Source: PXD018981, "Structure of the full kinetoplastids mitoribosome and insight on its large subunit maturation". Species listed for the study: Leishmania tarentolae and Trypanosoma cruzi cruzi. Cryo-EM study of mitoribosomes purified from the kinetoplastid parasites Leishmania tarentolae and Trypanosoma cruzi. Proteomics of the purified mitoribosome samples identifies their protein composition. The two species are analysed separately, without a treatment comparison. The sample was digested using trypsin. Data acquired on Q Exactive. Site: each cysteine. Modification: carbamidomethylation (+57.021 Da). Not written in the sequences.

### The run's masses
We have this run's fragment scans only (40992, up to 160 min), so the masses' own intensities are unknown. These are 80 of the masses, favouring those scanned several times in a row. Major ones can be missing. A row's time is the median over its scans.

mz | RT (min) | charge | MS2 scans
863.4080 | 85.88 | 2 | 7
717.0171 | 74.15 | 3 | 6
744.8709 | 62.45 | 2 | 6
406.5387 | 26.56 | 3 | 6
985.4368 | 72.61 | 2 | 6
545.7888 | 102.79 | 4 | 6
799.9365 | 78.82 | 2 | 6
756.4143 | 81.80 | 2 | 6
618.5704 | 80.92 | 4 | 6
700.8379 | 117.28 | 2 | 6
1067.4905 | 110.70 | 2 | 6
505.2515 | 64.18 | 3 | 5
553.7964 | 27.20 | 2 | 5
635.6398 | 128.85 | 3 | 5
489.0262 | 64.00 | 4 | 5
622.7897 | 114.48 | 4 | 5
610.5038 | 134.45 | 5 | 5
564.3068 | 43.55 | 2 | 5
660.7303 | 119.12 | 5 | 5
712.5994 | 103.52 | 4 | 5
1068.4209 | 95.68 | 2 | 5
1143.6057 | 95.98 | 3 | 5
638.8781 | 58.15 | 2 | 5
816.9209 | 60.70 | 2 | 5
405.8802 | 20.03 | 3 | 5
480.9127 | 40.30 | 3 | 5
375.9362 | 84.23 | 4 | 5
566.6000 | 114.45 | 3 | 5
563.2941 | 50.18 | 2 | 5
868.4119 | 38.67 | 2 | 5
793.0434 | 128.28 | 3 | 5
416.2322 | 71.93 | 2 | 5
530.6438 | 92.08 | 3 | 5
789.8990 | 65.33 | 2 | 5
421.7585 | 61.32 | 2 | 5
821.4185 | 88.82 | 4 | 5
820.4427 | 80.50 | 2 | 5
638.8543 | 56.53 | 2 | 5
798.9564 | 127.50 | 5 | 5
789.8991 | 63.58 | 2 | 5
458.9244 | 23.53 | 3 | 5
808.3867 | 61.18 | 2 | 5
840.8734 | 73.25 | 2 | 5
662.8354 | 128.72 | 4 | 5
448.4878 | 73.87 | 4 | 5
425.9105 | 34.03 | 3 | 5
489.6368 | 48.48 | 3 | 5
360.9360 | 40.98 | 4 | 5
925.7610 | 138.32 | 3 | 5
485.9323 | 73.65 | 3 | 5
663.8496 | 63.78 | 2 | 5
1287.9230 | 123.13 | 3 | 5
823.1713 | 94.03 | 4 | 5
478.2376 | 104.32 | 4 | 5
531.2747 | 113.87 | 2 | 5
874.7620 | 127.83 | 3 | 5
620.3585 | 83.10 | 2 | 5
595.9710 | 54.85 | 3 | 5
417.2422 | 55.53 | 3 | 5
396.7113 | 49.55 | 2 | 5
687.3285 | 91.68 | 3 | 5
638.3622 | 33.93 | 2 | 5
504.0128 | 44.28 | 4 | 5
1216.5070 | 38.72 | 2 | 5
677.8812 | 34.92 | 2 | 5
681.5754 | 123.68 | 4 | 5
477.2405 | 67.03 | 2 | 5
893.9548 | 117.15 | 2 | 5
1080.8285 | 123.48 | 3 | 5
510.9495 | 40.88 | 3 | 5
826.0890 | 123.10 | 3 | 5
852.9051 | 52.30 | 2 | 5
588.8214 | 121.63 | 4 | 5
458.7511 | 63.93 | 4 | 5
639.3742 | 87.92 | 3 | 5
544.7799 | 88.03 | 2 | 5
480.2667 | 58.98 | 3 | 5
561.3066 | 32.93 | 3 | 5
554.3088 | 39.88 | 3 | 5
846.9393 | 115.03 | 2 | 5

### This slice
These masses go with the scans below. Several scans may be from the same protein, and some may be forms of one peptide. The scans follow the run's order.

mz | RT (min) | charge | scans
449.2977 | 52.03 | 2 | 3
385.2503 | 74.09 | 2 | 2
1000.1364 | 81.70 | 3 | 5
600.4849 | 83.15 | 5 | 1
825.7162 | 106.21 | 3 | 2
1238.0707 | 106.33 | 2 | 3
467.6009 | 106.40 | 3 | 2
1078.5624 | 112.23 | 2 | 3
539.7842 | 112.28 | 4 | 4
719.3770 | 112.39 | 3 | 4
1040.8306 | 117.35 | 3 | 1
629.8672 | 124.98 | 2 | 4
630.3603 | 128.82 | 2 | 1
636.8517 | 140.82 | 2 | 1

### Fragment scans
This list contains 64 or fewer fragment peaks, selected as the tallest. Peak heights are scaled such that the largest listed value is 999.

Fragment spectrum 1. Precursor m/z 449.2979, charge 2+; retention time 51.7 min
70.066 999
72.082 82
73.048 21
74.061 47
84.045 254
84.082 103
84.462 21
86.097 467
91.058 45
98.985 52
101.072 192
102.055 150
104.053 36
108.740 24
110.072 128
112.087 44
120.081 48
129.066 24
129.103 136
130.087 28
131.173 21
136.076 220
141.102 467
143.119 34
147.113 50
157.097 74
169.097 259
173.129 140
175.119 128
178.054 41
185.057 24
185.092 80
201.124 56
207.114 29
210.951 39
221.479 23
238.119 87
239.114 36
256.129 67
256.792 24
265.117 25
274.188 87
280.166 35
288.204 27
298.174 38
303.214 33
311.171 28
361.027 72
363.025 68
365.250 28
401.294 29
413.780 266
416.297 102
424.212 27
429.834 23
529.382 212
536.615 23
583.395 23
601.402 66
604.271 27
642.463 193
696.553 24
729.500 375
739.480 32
Peptide: APSLLLRK (0.99)
Source protein: Uncharacterized protein (LtaPh_1612200, A0A640KCQ4)
Peak identities: 70.066 [Imm-P] | 84.082 [Imm-K-NH3] | 86.097 [Imm-L/I] | 112.087 [Imm-R-NH3] | 129.103 [y1-H2O] | 130.087 [y1-NH3] | 141.102 [a2] | 147.113 [y1] | 157.097 [internal PS-CO] | 169.097 [b2] | 173.129 [internal SL-CO] | 185.092 [internal PS] | 201.124 [internal SL] | 238.119 [b3-H2O] | 256.129 [b3] | 280.166 [internal PSL-H2O] | 298.174 [internal PSL] | 303.214 [y2] | 365.250 [y6 2+] | 413.780 [y7 2+] | 416.297 [y3] | 529.382 [y4] | 642.463 [y5] | 729.500 [y6]

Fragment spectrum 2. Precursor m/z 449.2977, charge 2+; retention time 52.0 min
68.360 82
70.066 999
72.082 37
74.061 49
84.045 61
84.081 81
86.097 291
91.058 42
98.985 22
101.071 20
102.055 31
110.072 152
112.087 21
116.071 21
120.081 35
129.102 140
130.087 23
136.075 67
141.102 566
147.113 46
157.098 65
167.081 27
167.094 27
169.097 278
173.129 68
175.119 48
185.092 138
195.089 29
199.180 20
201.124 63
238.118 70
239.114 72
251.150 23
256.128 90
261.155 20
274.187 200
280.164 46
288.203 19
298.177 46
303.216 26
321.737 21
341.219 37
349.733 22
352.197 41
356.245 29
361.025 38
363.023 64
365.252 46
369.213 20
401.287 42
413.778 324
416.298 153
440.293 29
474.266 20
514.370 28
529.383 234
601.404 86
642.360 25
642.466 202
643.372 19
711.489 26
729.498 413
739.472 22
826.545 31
Same precursor as scan 1 and at about the same time. Recurring here: scan 1's y1, y2, y3, y4, y5, y6, y6 2+ and y7 2+.
Peptide: APSLLLRK (0.99)
Source protein: Uncharacterized protein (LtaPh_1612200, A0A640KCQ4)
Peak identities: 70.066 [Imm-P] | 84.081 [Imm-K-NH3] | 86.097 [Imm-L/I] | 112.087 [Imm-R-NH3] | 129.102 [y1-H2O] | 130.087 [y1-NH3] | 141.102 [a2] | 147.113 [y1] | 157.098 [internal PS-CO] | 167.081 [internal PS-H2O] | 169.097 [b2] | 173.129 [internal SL-CO] | 185.092 [internal PS] | 201.124 [internal SL] | 238.118 [b3-H2O] | 256.128 [b3] | 280.164 [internal PSL-H2O] | 298.177 [internal PSL] | 303.216 [y2] | 321.737 [y5 2+] | 341.219 [a4] | 356.245 [y6-H2O 2+] | 365.252 [y6 2+] | 369.213 [b4] | 413.778 [y7 2+] | 416.298 [y3] | 440.293 [parent-H2O 2+] | 529.383 [y4] | 642.466 [y5] | 711.489 [y6-H2O] | 729.498 [y6] | 826.545 [y7]

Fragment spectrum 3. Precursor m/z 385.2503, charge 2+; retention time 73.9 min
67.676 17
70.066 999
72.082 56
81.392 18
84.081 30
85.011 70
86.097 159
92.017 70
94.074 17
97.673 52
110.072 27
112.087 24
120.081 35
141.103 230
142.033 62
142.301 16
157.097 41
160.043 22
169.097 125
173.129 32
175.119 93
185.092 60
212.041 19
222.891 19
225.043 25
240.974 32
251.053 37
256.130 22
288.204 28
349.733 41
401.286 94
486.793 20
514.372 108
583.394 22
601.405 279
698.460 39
Compared with scan 2, this peptide measures about 128.09 Da lighter. The peaks in common include that scan's b2 and b3. Moved by the same mass: scan 2's y2 to 175.119 (y1 here), y3 to 288.204 (y2 here), y4 to 401.286 (y3 here), y5 to 514.372 (y4 here), y6 to 601.405 (y5 here).
Peptide: APSLLLR (0.99)
Source protein: Uncharacterized protein (LtaPh_1612200, A0A640KCQ4)
Peak identities: 70.066 [Imm-P] | 86.097 [Imm-L/I] | 112.087 [Imm-R-NH3] | 141.103 [a2] | 157.097 [internal PS-CO] | 169.097 [b2] | 175.119 [y1] | 185.092 [internal PS] | 256.130 [b3] | 288.204 [y2] | 349.733 [y6 2+] | 401.286 [y3] | 514.372 [y4] | 583.394 [y5-H2O] | 601.405 [y5] | 698.460 [y6]

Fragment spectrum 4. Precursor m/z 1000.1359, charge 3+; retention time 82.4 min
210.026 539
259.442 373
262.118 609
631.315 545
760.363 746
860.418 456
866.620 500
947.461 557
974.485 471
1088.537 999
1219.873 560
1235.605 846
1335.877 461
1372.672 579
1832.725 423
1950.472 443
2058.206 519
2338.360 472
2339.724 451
Peptide: GFGLGPHGHSPQHDTTHFNTLEAEQQR (0.90)
Source protein: Uncharacterized protein (LtaPh_1612200, A0A640KCQ4)
Peak identities: 262.118 [b3] | 631.315 [y5] | 760.363 [y6] | 860.418 [b9] | 947.461 [b10] | 974.485 [y8] | 1088.537 [y9] | 1235.605 [y10] | 1372.672 [y11]

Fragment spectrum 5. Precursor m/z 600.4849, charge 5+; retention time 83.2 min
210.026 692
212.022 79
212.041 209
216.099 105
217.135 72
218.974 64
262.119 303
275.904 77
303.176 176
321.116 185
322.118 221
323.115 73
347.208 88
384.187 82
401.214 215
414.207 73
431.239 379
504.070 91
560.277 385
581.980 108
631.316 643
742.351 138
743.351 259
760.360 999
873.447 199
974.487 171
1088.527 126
The same neutral mass as scan 4, in a different charge state. Recurring here: scan 4's b3, y5, y6, y8 and y9.
Peptide: GFGLGPHGHSPQHDTTHFNTLEAEQQR (0.90)
Source protein: Uncharacterized protein (LtaPh_1612200, A0A640KCQ4)
Peak identities: 216.099 [internal NT] | 262.119 [b3] | 303.176 [y2] | 414.207 [b5-H2O] | 431.239 [y3] | 560.277 [y4] | 631.316 [y5] | 742.351 [y6-H2O] | 760.360 [y6] | 873.447 [y7] | 974.487 [y8] | 1088.527 [y9]

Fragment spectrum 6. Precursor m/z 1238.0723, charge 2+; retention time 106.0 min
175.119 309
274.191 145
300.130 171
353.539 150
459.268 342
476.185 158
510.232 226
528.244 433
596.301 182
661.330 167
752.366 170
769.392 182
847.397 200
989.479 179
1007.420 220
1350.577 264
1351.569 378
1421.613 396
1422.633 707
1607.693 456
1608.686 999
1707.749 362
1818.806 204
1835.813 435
Peptide: LGNQDIQVWASQQCGESDANVR (0.99)
Source protein: Uncharacterized protein (LtaPh_1612200, A0A640KCQ4)
Peak identities: 175.119 [y1] | 274.191 [y2] | 300.130 [internal GNQ] | 459.268 [y4] | 510.232 [b5-H2O] | 528.244 [b5] | 661.330 [y6] | 752.366 [b7-NH3] | 769.392 [b7] | 847.397 [y8] | 1007.420 [y9] | 1350.577 [y12] | 1351.569 [y12 isotope] | 1421.613 [y13] | 1607.693 [y14]

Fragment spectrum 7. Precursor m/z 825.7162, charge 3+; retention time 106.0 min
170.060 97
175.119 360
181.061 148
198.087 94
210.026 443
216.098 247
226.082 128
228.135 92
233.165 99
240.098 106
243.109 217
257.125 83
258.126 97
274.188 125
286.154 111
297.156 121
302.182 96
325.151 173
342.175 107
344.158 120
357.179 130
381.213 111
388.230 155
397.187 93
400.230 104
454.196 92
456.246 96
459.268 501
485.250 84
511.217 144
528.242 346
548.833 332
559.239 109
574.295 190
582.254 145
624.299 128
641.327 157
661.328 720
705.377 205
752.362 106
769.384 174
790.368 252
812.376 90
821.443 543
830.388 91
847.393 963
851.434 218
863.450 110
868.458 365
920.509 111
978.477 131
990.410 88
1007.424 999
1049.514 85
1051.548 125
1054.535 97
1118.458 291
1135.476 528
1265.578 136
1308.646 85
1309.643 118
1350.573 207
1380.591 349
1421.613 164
Same neutral mass as scan 6, in a different charge state and at about the same time. Shared peaks include that scan's y1, y2, y4, y6, y8, y9, y12 and y13.
Peptide: LGNQDIQVWASQQCGESDANVR (0.99)
Source protein: Uncharacterized protein (LtaPh_1612200, A0A640KCQ4)
Peak identities: 175.119 [y1] | 198.087 [internal SQ-H2O] | 216.098 [internal SQ] | 228.135 [internal QV] | 243.109 [internal NQ] | 257.125 [internal QQ] | 258.126 [internal WA] | 274.188 [y2] | 286.154 [internal VW] | 344.158 [internal SQQ] | 357.179 [internal QDI] | 388.230 [y3] | 456.246 [internal DIQV] | 459.268 [y4] | 485.250 [internal QVWA] | 511.217 [b5-NH3] | 528.242 [b5] | 559.239 [y10-H2O 2+] | 574.295 [y5] | 624.299 [b6-NH3] | 641.327 [b6] | 661.328 [y6] | 752.362 [b7-NH3] | 769.384 [b7] | 790.368 [y7] | 847.393 [y8] | 851.434 [b8-NH3] | 868.458 [b8] | 1007.424 [y9] | 1054.535 [b9] | 1118.458 [y10-NH3] | 1135.476 [y10] | 1350.573 [y12] | 1421.613 [y13]
Further peaks fit a co-eluting peptide: YGPSREIADFEYADGTPSSISSK [z=3] - 705.377 [y7] | 863.450 [y9] | 978.477 [y10] | 1049.514 [y11] | 1265.578 [b11]

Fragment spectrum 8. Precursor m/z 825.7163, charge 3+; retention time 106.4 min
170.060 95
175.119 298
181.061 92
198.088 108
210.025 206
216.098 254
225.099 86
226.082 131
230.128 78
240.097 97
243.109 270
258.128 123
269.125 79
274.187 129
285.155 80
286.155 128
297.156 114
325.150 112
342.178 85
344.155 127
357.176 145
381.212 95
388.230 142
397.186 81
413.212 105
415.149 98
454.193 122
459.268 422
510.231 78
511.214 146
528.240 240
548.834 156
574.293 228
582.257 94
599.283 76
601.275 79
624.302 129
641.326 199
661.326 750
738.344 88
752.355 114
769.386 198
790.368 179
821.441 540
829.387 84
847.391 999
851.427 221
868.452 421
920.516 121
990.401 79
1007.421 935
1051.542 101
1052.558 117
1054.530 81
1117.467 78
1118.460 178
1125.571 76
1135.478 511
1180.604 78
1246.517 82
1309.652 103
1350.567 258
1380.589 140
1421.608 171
Same precursor as scan 7 and at about the same time. Shared peaks include scan 7's y5, y6, y7, y8, y9, y10, y12 and y13.
Peptide: LGNQDIQVWASQQCGESDANVR (0.99)
Source protein: Uncharacterized protein (LtaPh_1612200, A0A640KCQ4)
Peak identities: 175.119 [y1] | 198.088 [internal SQ-H2O] | 216.098 [internal SQ] | 243.109 [internal NQ] | 274.187 [y2] | 285.155 [b3] | 286.155 [internal VW] | 344.155 [internal SQQ] | 357.176 [internal QDI] | 388.230 [y3] | 413.212 [b4] | 459.268 [y4] | 510.231 [b5-H2O] | 511.214 [b5-NH3] | 528.240 [b5] | 574.293 [y5] | 624.302 [b6-NH3] | 641.326 [b6] | 661.326 [y6] | 752.355 [b7-NH3] | 769.386 [b7] | 790.368 [y7] | 829.387 [y8-H2O] | 847.391 [y8] | 851.427 [b8-NH3] | 868.452 [b8] | 990.401 [y9-NH3] | 1007.421 [y9] | 1054.530 [b9] | 1117.467 [y10-H2O] | 1118.460 [y10-NH3] | 1125.571 [b10] | 1135.478 [y10] | 1246.517 [y11-NH3] | 1350.567 [y12] | 1421.608 [y13]

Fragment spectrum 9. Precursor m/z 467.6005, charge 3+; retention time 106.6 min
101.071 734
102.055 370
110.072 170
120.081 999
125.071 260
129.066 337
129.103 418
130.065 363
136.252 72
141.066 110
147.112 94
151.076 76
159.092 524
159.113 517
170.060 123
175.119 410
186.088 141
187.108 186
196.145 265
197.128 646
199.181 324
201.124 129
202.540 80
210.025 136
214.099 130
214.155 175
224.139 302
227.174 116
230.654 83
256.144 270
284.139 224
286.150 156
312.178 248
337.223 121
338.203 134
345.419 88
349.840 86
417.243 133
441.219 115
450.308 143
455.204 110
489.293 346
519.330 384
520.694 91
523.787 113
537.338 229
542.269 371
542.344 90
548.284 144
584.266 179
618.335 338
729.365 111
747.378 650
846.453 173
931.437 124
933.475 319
Peptide: QLLLSVEEWRK (0.99)
Source protein: Uncharacterized protein (LtaPh_1612200, A0A640KCQ4)
Peak identities: 101.071 [a1] | 102.055 [Imm-E] | 129.103 [y1-H2O] | 147.112 [y1] | 159.092 [Imm-W] | 214.155 [a2] | 224.139 [b2-H2O] | 337.223 [b3-H2O] | 338.203 [b3-NH3] | 450.308 [b4-H2O] | 489.293 [y3] | 523.787 [y8 2+] | 537.338 [b5-H2O] | 618.335 [y4] | 729.365 [y5-H2O] | 747.378 [y5] | 846.453 [y6] | 933.475 [y7]

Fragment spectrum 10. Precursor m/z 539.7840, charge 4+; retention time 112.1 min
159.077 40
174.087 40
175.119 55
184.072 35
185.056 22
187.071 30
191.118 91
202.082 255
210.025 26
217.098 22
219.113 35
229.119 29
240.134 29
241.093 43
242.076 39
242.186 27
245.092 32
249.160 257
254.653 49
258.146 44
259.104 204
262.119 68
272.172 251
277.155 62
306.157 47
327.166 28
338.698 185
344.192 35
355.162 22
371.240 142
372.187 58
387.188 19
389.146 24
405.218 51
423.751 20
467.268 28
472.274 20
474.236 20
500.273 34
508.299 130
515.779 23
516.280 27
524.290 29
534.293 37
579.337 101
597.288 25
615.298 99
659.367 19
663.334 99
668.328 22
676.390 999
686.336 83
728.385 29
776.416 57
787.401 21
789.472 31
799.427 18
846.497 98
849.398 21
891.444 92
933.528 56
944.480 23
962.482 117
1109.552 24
Peptide: YLKEELDAFNSGLPAHVPR (0.99)
Source protein: Uncharacterized protein (LtaPh_1612200, A0A640KCQ4)
Peak identities: 159.077 [internal DA-CO] | 174.087 [internal NS-CO] | 175.119 [y1] | 184.072 [internal NS-H2O] | 187.071 [internal DA] | 191.118 [internal AF-CO] | 202.082 [internal NS] | 219.113 [internal AF] | 229.119 [internal LD] | 240.134 [internal KE-H2O] | 241.093 [internal NSG-H2O] | 242.186 [internal LK] | 249.160 [a2] | 254.653 [y4 2+] | 258.146 [internal KE] | 259.104 [internal NSG] | 262.119 [internal FN] | 272.172 [y2] | 277.155 [b2] | 306.157 [internal PAH] | 338.698 [y6 2+] | 371.240 [y3] | 372.187 [internal NSGL] | 387.188 [internal KEE] | 423.751 [y8 2+] | 467.268 [y9 2+] | 500.273 [internal LKEE] | 508.299 [y4] | 515.779 [y10-NH3 2+] | 516.280 [b4-H2O] | 524.290 [y10 2+] | 534.293 [b4] | 579.337 [y5] | 659.367 [y6-NH3] | 663.334 [b5] | 676.390 [y6] | 776.416 [b6] | 789.472 [y7] | 846.497 [y8] | 891.444 [b7] | 933.528 [y9] | 944.480 [b8-H2O] | 962.482 [b8] | 1109.552 [b9]

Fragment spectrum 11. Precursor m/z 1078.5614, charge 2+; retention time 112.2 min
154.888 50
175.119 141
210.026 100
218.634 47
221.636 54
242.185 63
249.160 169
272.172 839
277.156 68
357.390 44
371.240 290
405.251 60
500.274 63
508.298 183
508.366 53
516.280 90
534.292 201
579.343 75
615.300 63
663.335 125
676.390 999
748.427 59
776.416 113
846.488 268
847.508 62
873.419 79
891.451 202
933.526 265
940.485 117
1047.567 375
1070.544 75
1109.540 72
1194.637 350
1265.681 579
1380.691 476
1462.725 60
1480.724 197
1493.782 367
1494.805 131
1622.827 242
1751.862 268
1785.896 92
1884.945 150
Same neutral mass as scan 10, in a different charge state and at about the same time. Recurring here: scan 10's y1, y2, y3, y4, y5, y6, y8 and y9.
Peptide: YLKEELDAFNSGLPAHVPR (0.99)
Source protein: Uncharacterized protein (LtaPh_1612200, A0A640KCQ4)
Peak identities: 175.119 [y1] | 242.185 [internal LK] | 249.160 [a2] | 272.172 [y2] | 277.156 [b2] | 371.240 [y3] | 405.251 [b3] | 500.274 [internal LKEE] | 508.298 [y4] | 516.280 [b4-H2O] | 534.292 [b4] | 579.343 [y5] | 663.335 [b5] | 676.390 [y6] | 748.427 [a6] | 776.416 [b6] | 846.488 [y8] | 891.451 [b7] | 933.526 [y9] | 940.485 [y17 2+] | 1047.567 [y10] | 1109.540 [b9] | 1194.637 [y11] | 1265.681 [y12] | 1380.691 [y13] | 1462.725 [b13-H2O] | 1480.724 [b13] | 1493.782 [y14] | 1622.827 [y15] | 1751.862 [y16] | 1785.896 [b16] | 1884.945 [b17]

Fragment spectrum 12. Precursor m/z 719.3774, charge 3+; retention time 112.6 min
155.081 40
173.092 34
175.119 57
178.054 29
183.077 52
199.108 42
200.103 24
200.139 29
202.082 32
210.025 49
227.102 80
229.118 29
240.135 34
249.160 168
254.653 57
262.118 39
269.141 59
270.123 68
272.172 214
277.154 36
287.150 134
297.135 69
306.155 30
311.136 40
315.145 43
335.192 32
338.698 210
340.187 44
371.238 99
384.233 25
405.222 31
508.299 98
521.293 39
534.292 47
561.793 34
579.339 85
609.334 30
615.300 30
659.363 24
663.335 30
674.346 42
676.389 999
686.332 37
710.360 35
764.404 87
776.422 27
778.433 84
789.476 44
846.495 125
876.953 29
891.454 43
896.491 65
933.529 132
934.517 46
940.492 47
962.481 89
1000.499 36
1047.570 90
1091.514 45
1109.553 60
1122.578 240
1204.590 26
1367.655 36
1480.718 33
Same neutral mass as scan 11, at another charge and at about the same time. The peaks in common include that scan's y3, y4, y5, y6, y8, y9, y10 and y17 2+.
Peptide: YLKEELDAFNSGLPAHVPR (0.99)
Source protein: Uncharacterized protein (LtaPh_1612200, A0A640KCQ4)
Peak identities: 175.119 [y1] | 202.082 [internal NS] | 229.118 [internal LD] | 249.160 [a2] | 254.653 [y4 2+] | 262.118 [internal FN] | 272.172 [y2] | 277.154 [b2] | 306.155 [internal PAH] | 338.698 [y6 2+] | 371.238 [y3] | 405.222 [internal PAHV] | 508.299 [y4] | 534.292 [b4] | 579.339 [y5] | 659.363 [y6-NH3] | 663.335 [b5] | 676.389 [y6] | 776.422 [b6] | 789.476 [y7] | 846.495 [y8] | 891.454 [b7] | 933.529 [y9] | 940.492 [y17 2+] | 962.481 [b8] | 1047.570 [y10] | 1109.553 [b9] | 1367.655 [b12]

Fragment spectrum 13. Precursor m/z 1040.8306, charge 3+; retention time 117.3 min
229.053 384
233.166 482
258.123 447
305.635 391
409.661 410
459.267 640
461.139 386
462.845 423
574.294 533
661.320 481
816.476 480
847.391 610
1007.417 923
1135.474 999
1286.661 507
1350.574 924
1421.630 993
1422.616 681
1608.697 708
Relative to scan 6, this peptide measures about 645.34 Da heavier. Recurring here: scan 6's y4, y6, y8, y9, y12 and y13.
Peptide: LFQEKLGNQDIQVWASQQCGESDANVR (0.90)
Source protein: Uncharacterized protein (LtaPh_1612200, A0A640KCQ4)
Peak identities: 233.166 [a2] | 258.123 [internal WA] | 459.267 [y4] | 574.294 [y5] | 661.320 [y6] | 816.476 [b7] | 847.391 [y8] | 1007.417 [y9] | 1135.474 [y10] | 1286.661 [b11] | 1350.574 [y12] | 1421.630 [y13]

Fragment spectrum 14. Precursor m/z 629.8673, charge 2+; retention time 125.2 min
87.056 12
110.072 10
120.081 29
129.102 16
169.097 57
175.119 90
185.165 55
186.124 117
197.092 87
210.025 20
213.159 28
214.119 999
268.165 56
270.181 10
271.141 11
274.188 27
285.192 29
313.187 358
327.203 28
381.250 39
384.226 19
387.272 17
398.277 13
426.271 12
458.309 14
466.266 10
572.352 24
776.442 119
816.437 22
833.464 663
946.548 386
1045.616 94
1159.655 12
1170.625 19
Peptide: VNVLGFGNALVR (0.99)
Source protein: Uncharacterized protein (LtaPh_1612200, A0A640KCQ4)
Peak identities: 87.056 [Imm-N] | 120.081 [Imm-F] | 175.119 [y1] | 185.165 [internal VL-CO] | 186.124 [a2] | 197.092 [b2-NH3] | 213.159 [internal VL] | 214.119 [b2] | 270.181 [internal VLG] | 274.188 [y2] | 285.192 [a3] | 313.187 [b3] | 327.203 [internal NVL] | 384.226 [internal NVLG] | 387.272 [y3] | 398.277 [a4] | 426.271 [b4] | 458.309 [y4] | 466.266 [b5-NH3] | 572.352 [y5] | 776.442 [y7] | 816.437 [y8-NH3] | 833.464 [y8] | 946.548 [y9] | 1045.616 [y10] | 1159.655 [y11]

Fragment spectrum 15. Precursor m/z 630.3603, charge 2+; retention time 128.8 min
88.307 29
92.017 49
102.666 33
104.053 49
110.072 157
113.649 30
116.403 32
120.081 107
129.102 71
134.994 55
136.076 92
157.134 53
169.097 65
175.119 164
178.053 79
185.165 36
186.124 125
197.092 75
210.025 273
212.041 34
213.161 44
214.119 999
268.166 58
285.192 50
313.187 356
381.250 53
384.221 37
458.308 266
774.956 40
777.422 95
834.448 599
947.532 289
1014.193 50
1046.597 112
Compared with scan 14, this peptide measures about 0.99 Da heavier. Shared peaks include that scan's b2, b3, y1 and y4. Shifted by that mass: that scan's y7 to 777.422, y8 to 834.448, y9 to 947.532, y10 to 1046.597.
Peptide: VNVLGFGN(deam)ALVR (0.98)
Source protein: Uncharacterized protein (LtaPh_1612200, A0A640KCQ4)
Peak identities: 120.081 [Imm-F] | 175.119 [y1] | 185.165 [internal VL-CO] | 186.124 [a2] | 197.092 [b2-NH3] | 213.161 [internal VL] | 214.119 [b2] | 285.192 [a3] | 313.187 [b3] | 458.308 [y4] | 777.422 [y7] | 834.448 [y8] | 947.532 [y9] | 1046.597 [y10]

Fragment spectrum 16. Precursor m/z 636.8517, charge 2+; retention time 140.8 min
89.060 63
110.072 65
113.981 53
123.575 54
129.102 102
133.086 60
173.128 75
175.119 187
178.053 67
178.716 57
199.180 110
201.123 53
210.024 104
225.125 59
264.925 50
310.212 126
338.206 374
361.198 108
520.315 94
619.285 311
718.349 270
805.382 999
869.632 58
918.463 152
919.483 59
Against scan 9, this peptide measures about 128.09 Da lighter. Shifted by that mass: that scan's y3 to 361.198 (y2 here), y5 to 619.285 (y4 here), y6 to 718.349 (y5 here), y7 to 805.382 (y6 here).
Peptide: QLLLSVEEWR (0.99)
Source protein: Uncharacterized protein (LtaPh_1612200, A0A640KCQ4)
Peak identities: 173.128 [internal LS-CO] | 175.119 [y1] | 201.123 [internal LS] | 225.125 [b2-NH3] | 338.206 [b3-NH3] | 361.198 [y2] | 619.285 [y4] | 718.349 [y5] | 805.382 [y6] | 918.463 [y7]

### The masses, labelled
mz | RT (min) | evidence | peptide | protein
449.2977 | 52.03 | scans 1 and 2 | APSLLLRK | Uncharacterized protein (A0A640KCQ4)
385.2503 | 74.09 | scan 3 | APSLLLR | Uncharacterized protein (A0A640KCQ4)
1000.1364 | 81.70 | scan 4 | GFGLGPHGHSPQHDTTHFNTLEAEQQR | Uncharacterized protein (A0A640KCQ4)
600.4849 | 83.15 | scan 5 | GFGLGPHGHSPQHDTTHFNTLEAEQQR | Uncharacterized protein (A0A640KCQ4)
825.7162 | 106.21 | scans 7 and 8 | LGNQDIQVWASQQCGESDANVR | Uncharacterized protein (A0A640KCQ4)
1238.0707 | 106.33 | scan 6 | LGNQDIQVWASQQCGESDANVR | Uncharacterized protein (A0A640KCQ4)
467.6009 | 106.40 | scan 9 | QLLLSVEEWRK | Uncharacterized protein (A0A640KCQ4)
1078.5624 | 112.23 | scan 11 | YLKEELDAFNSGLPAHVPR | Uncharacterized protein (A0A640KCQ4)
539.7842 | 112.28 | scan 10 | YLKEELDAFNSGLPAHVPR | Uncharacterized protein (A0A640KCQ4)
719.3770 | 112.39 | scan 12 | YLKEELDAFNSGLPAHVPR | Uncharacterized protein (A0A640KCQ4)
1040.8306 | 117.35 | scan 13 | LFQEKLGNQDIQVWASQQCGESDANVR | Uncharacterized protein (A0A640KCQ4)
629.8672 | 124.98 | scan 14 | VNVLGFGNALVR | Uncharacterized protein (A0A640KCQ4)
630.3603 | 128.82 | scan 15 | VNVLGFGN(deam)ALVR | Uncharacterized protein (A0A640KCQ4)
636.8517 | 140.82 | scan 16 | QLLLSVEEWR | Uncharacterized protein (A0A640KCQ4)

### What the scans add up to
- Scans 1, 2, 3, 4, 5, 6, 7, 8, 9, 10, 11, 12, 13, 14, 15 and 16: 9 peptides of Uncharacterized protein (LtaPh_1612200, A0A640KCQ4). These scans cover residues 1029-1105, 1109-1116 and 1121-1139 of its 1813 residues.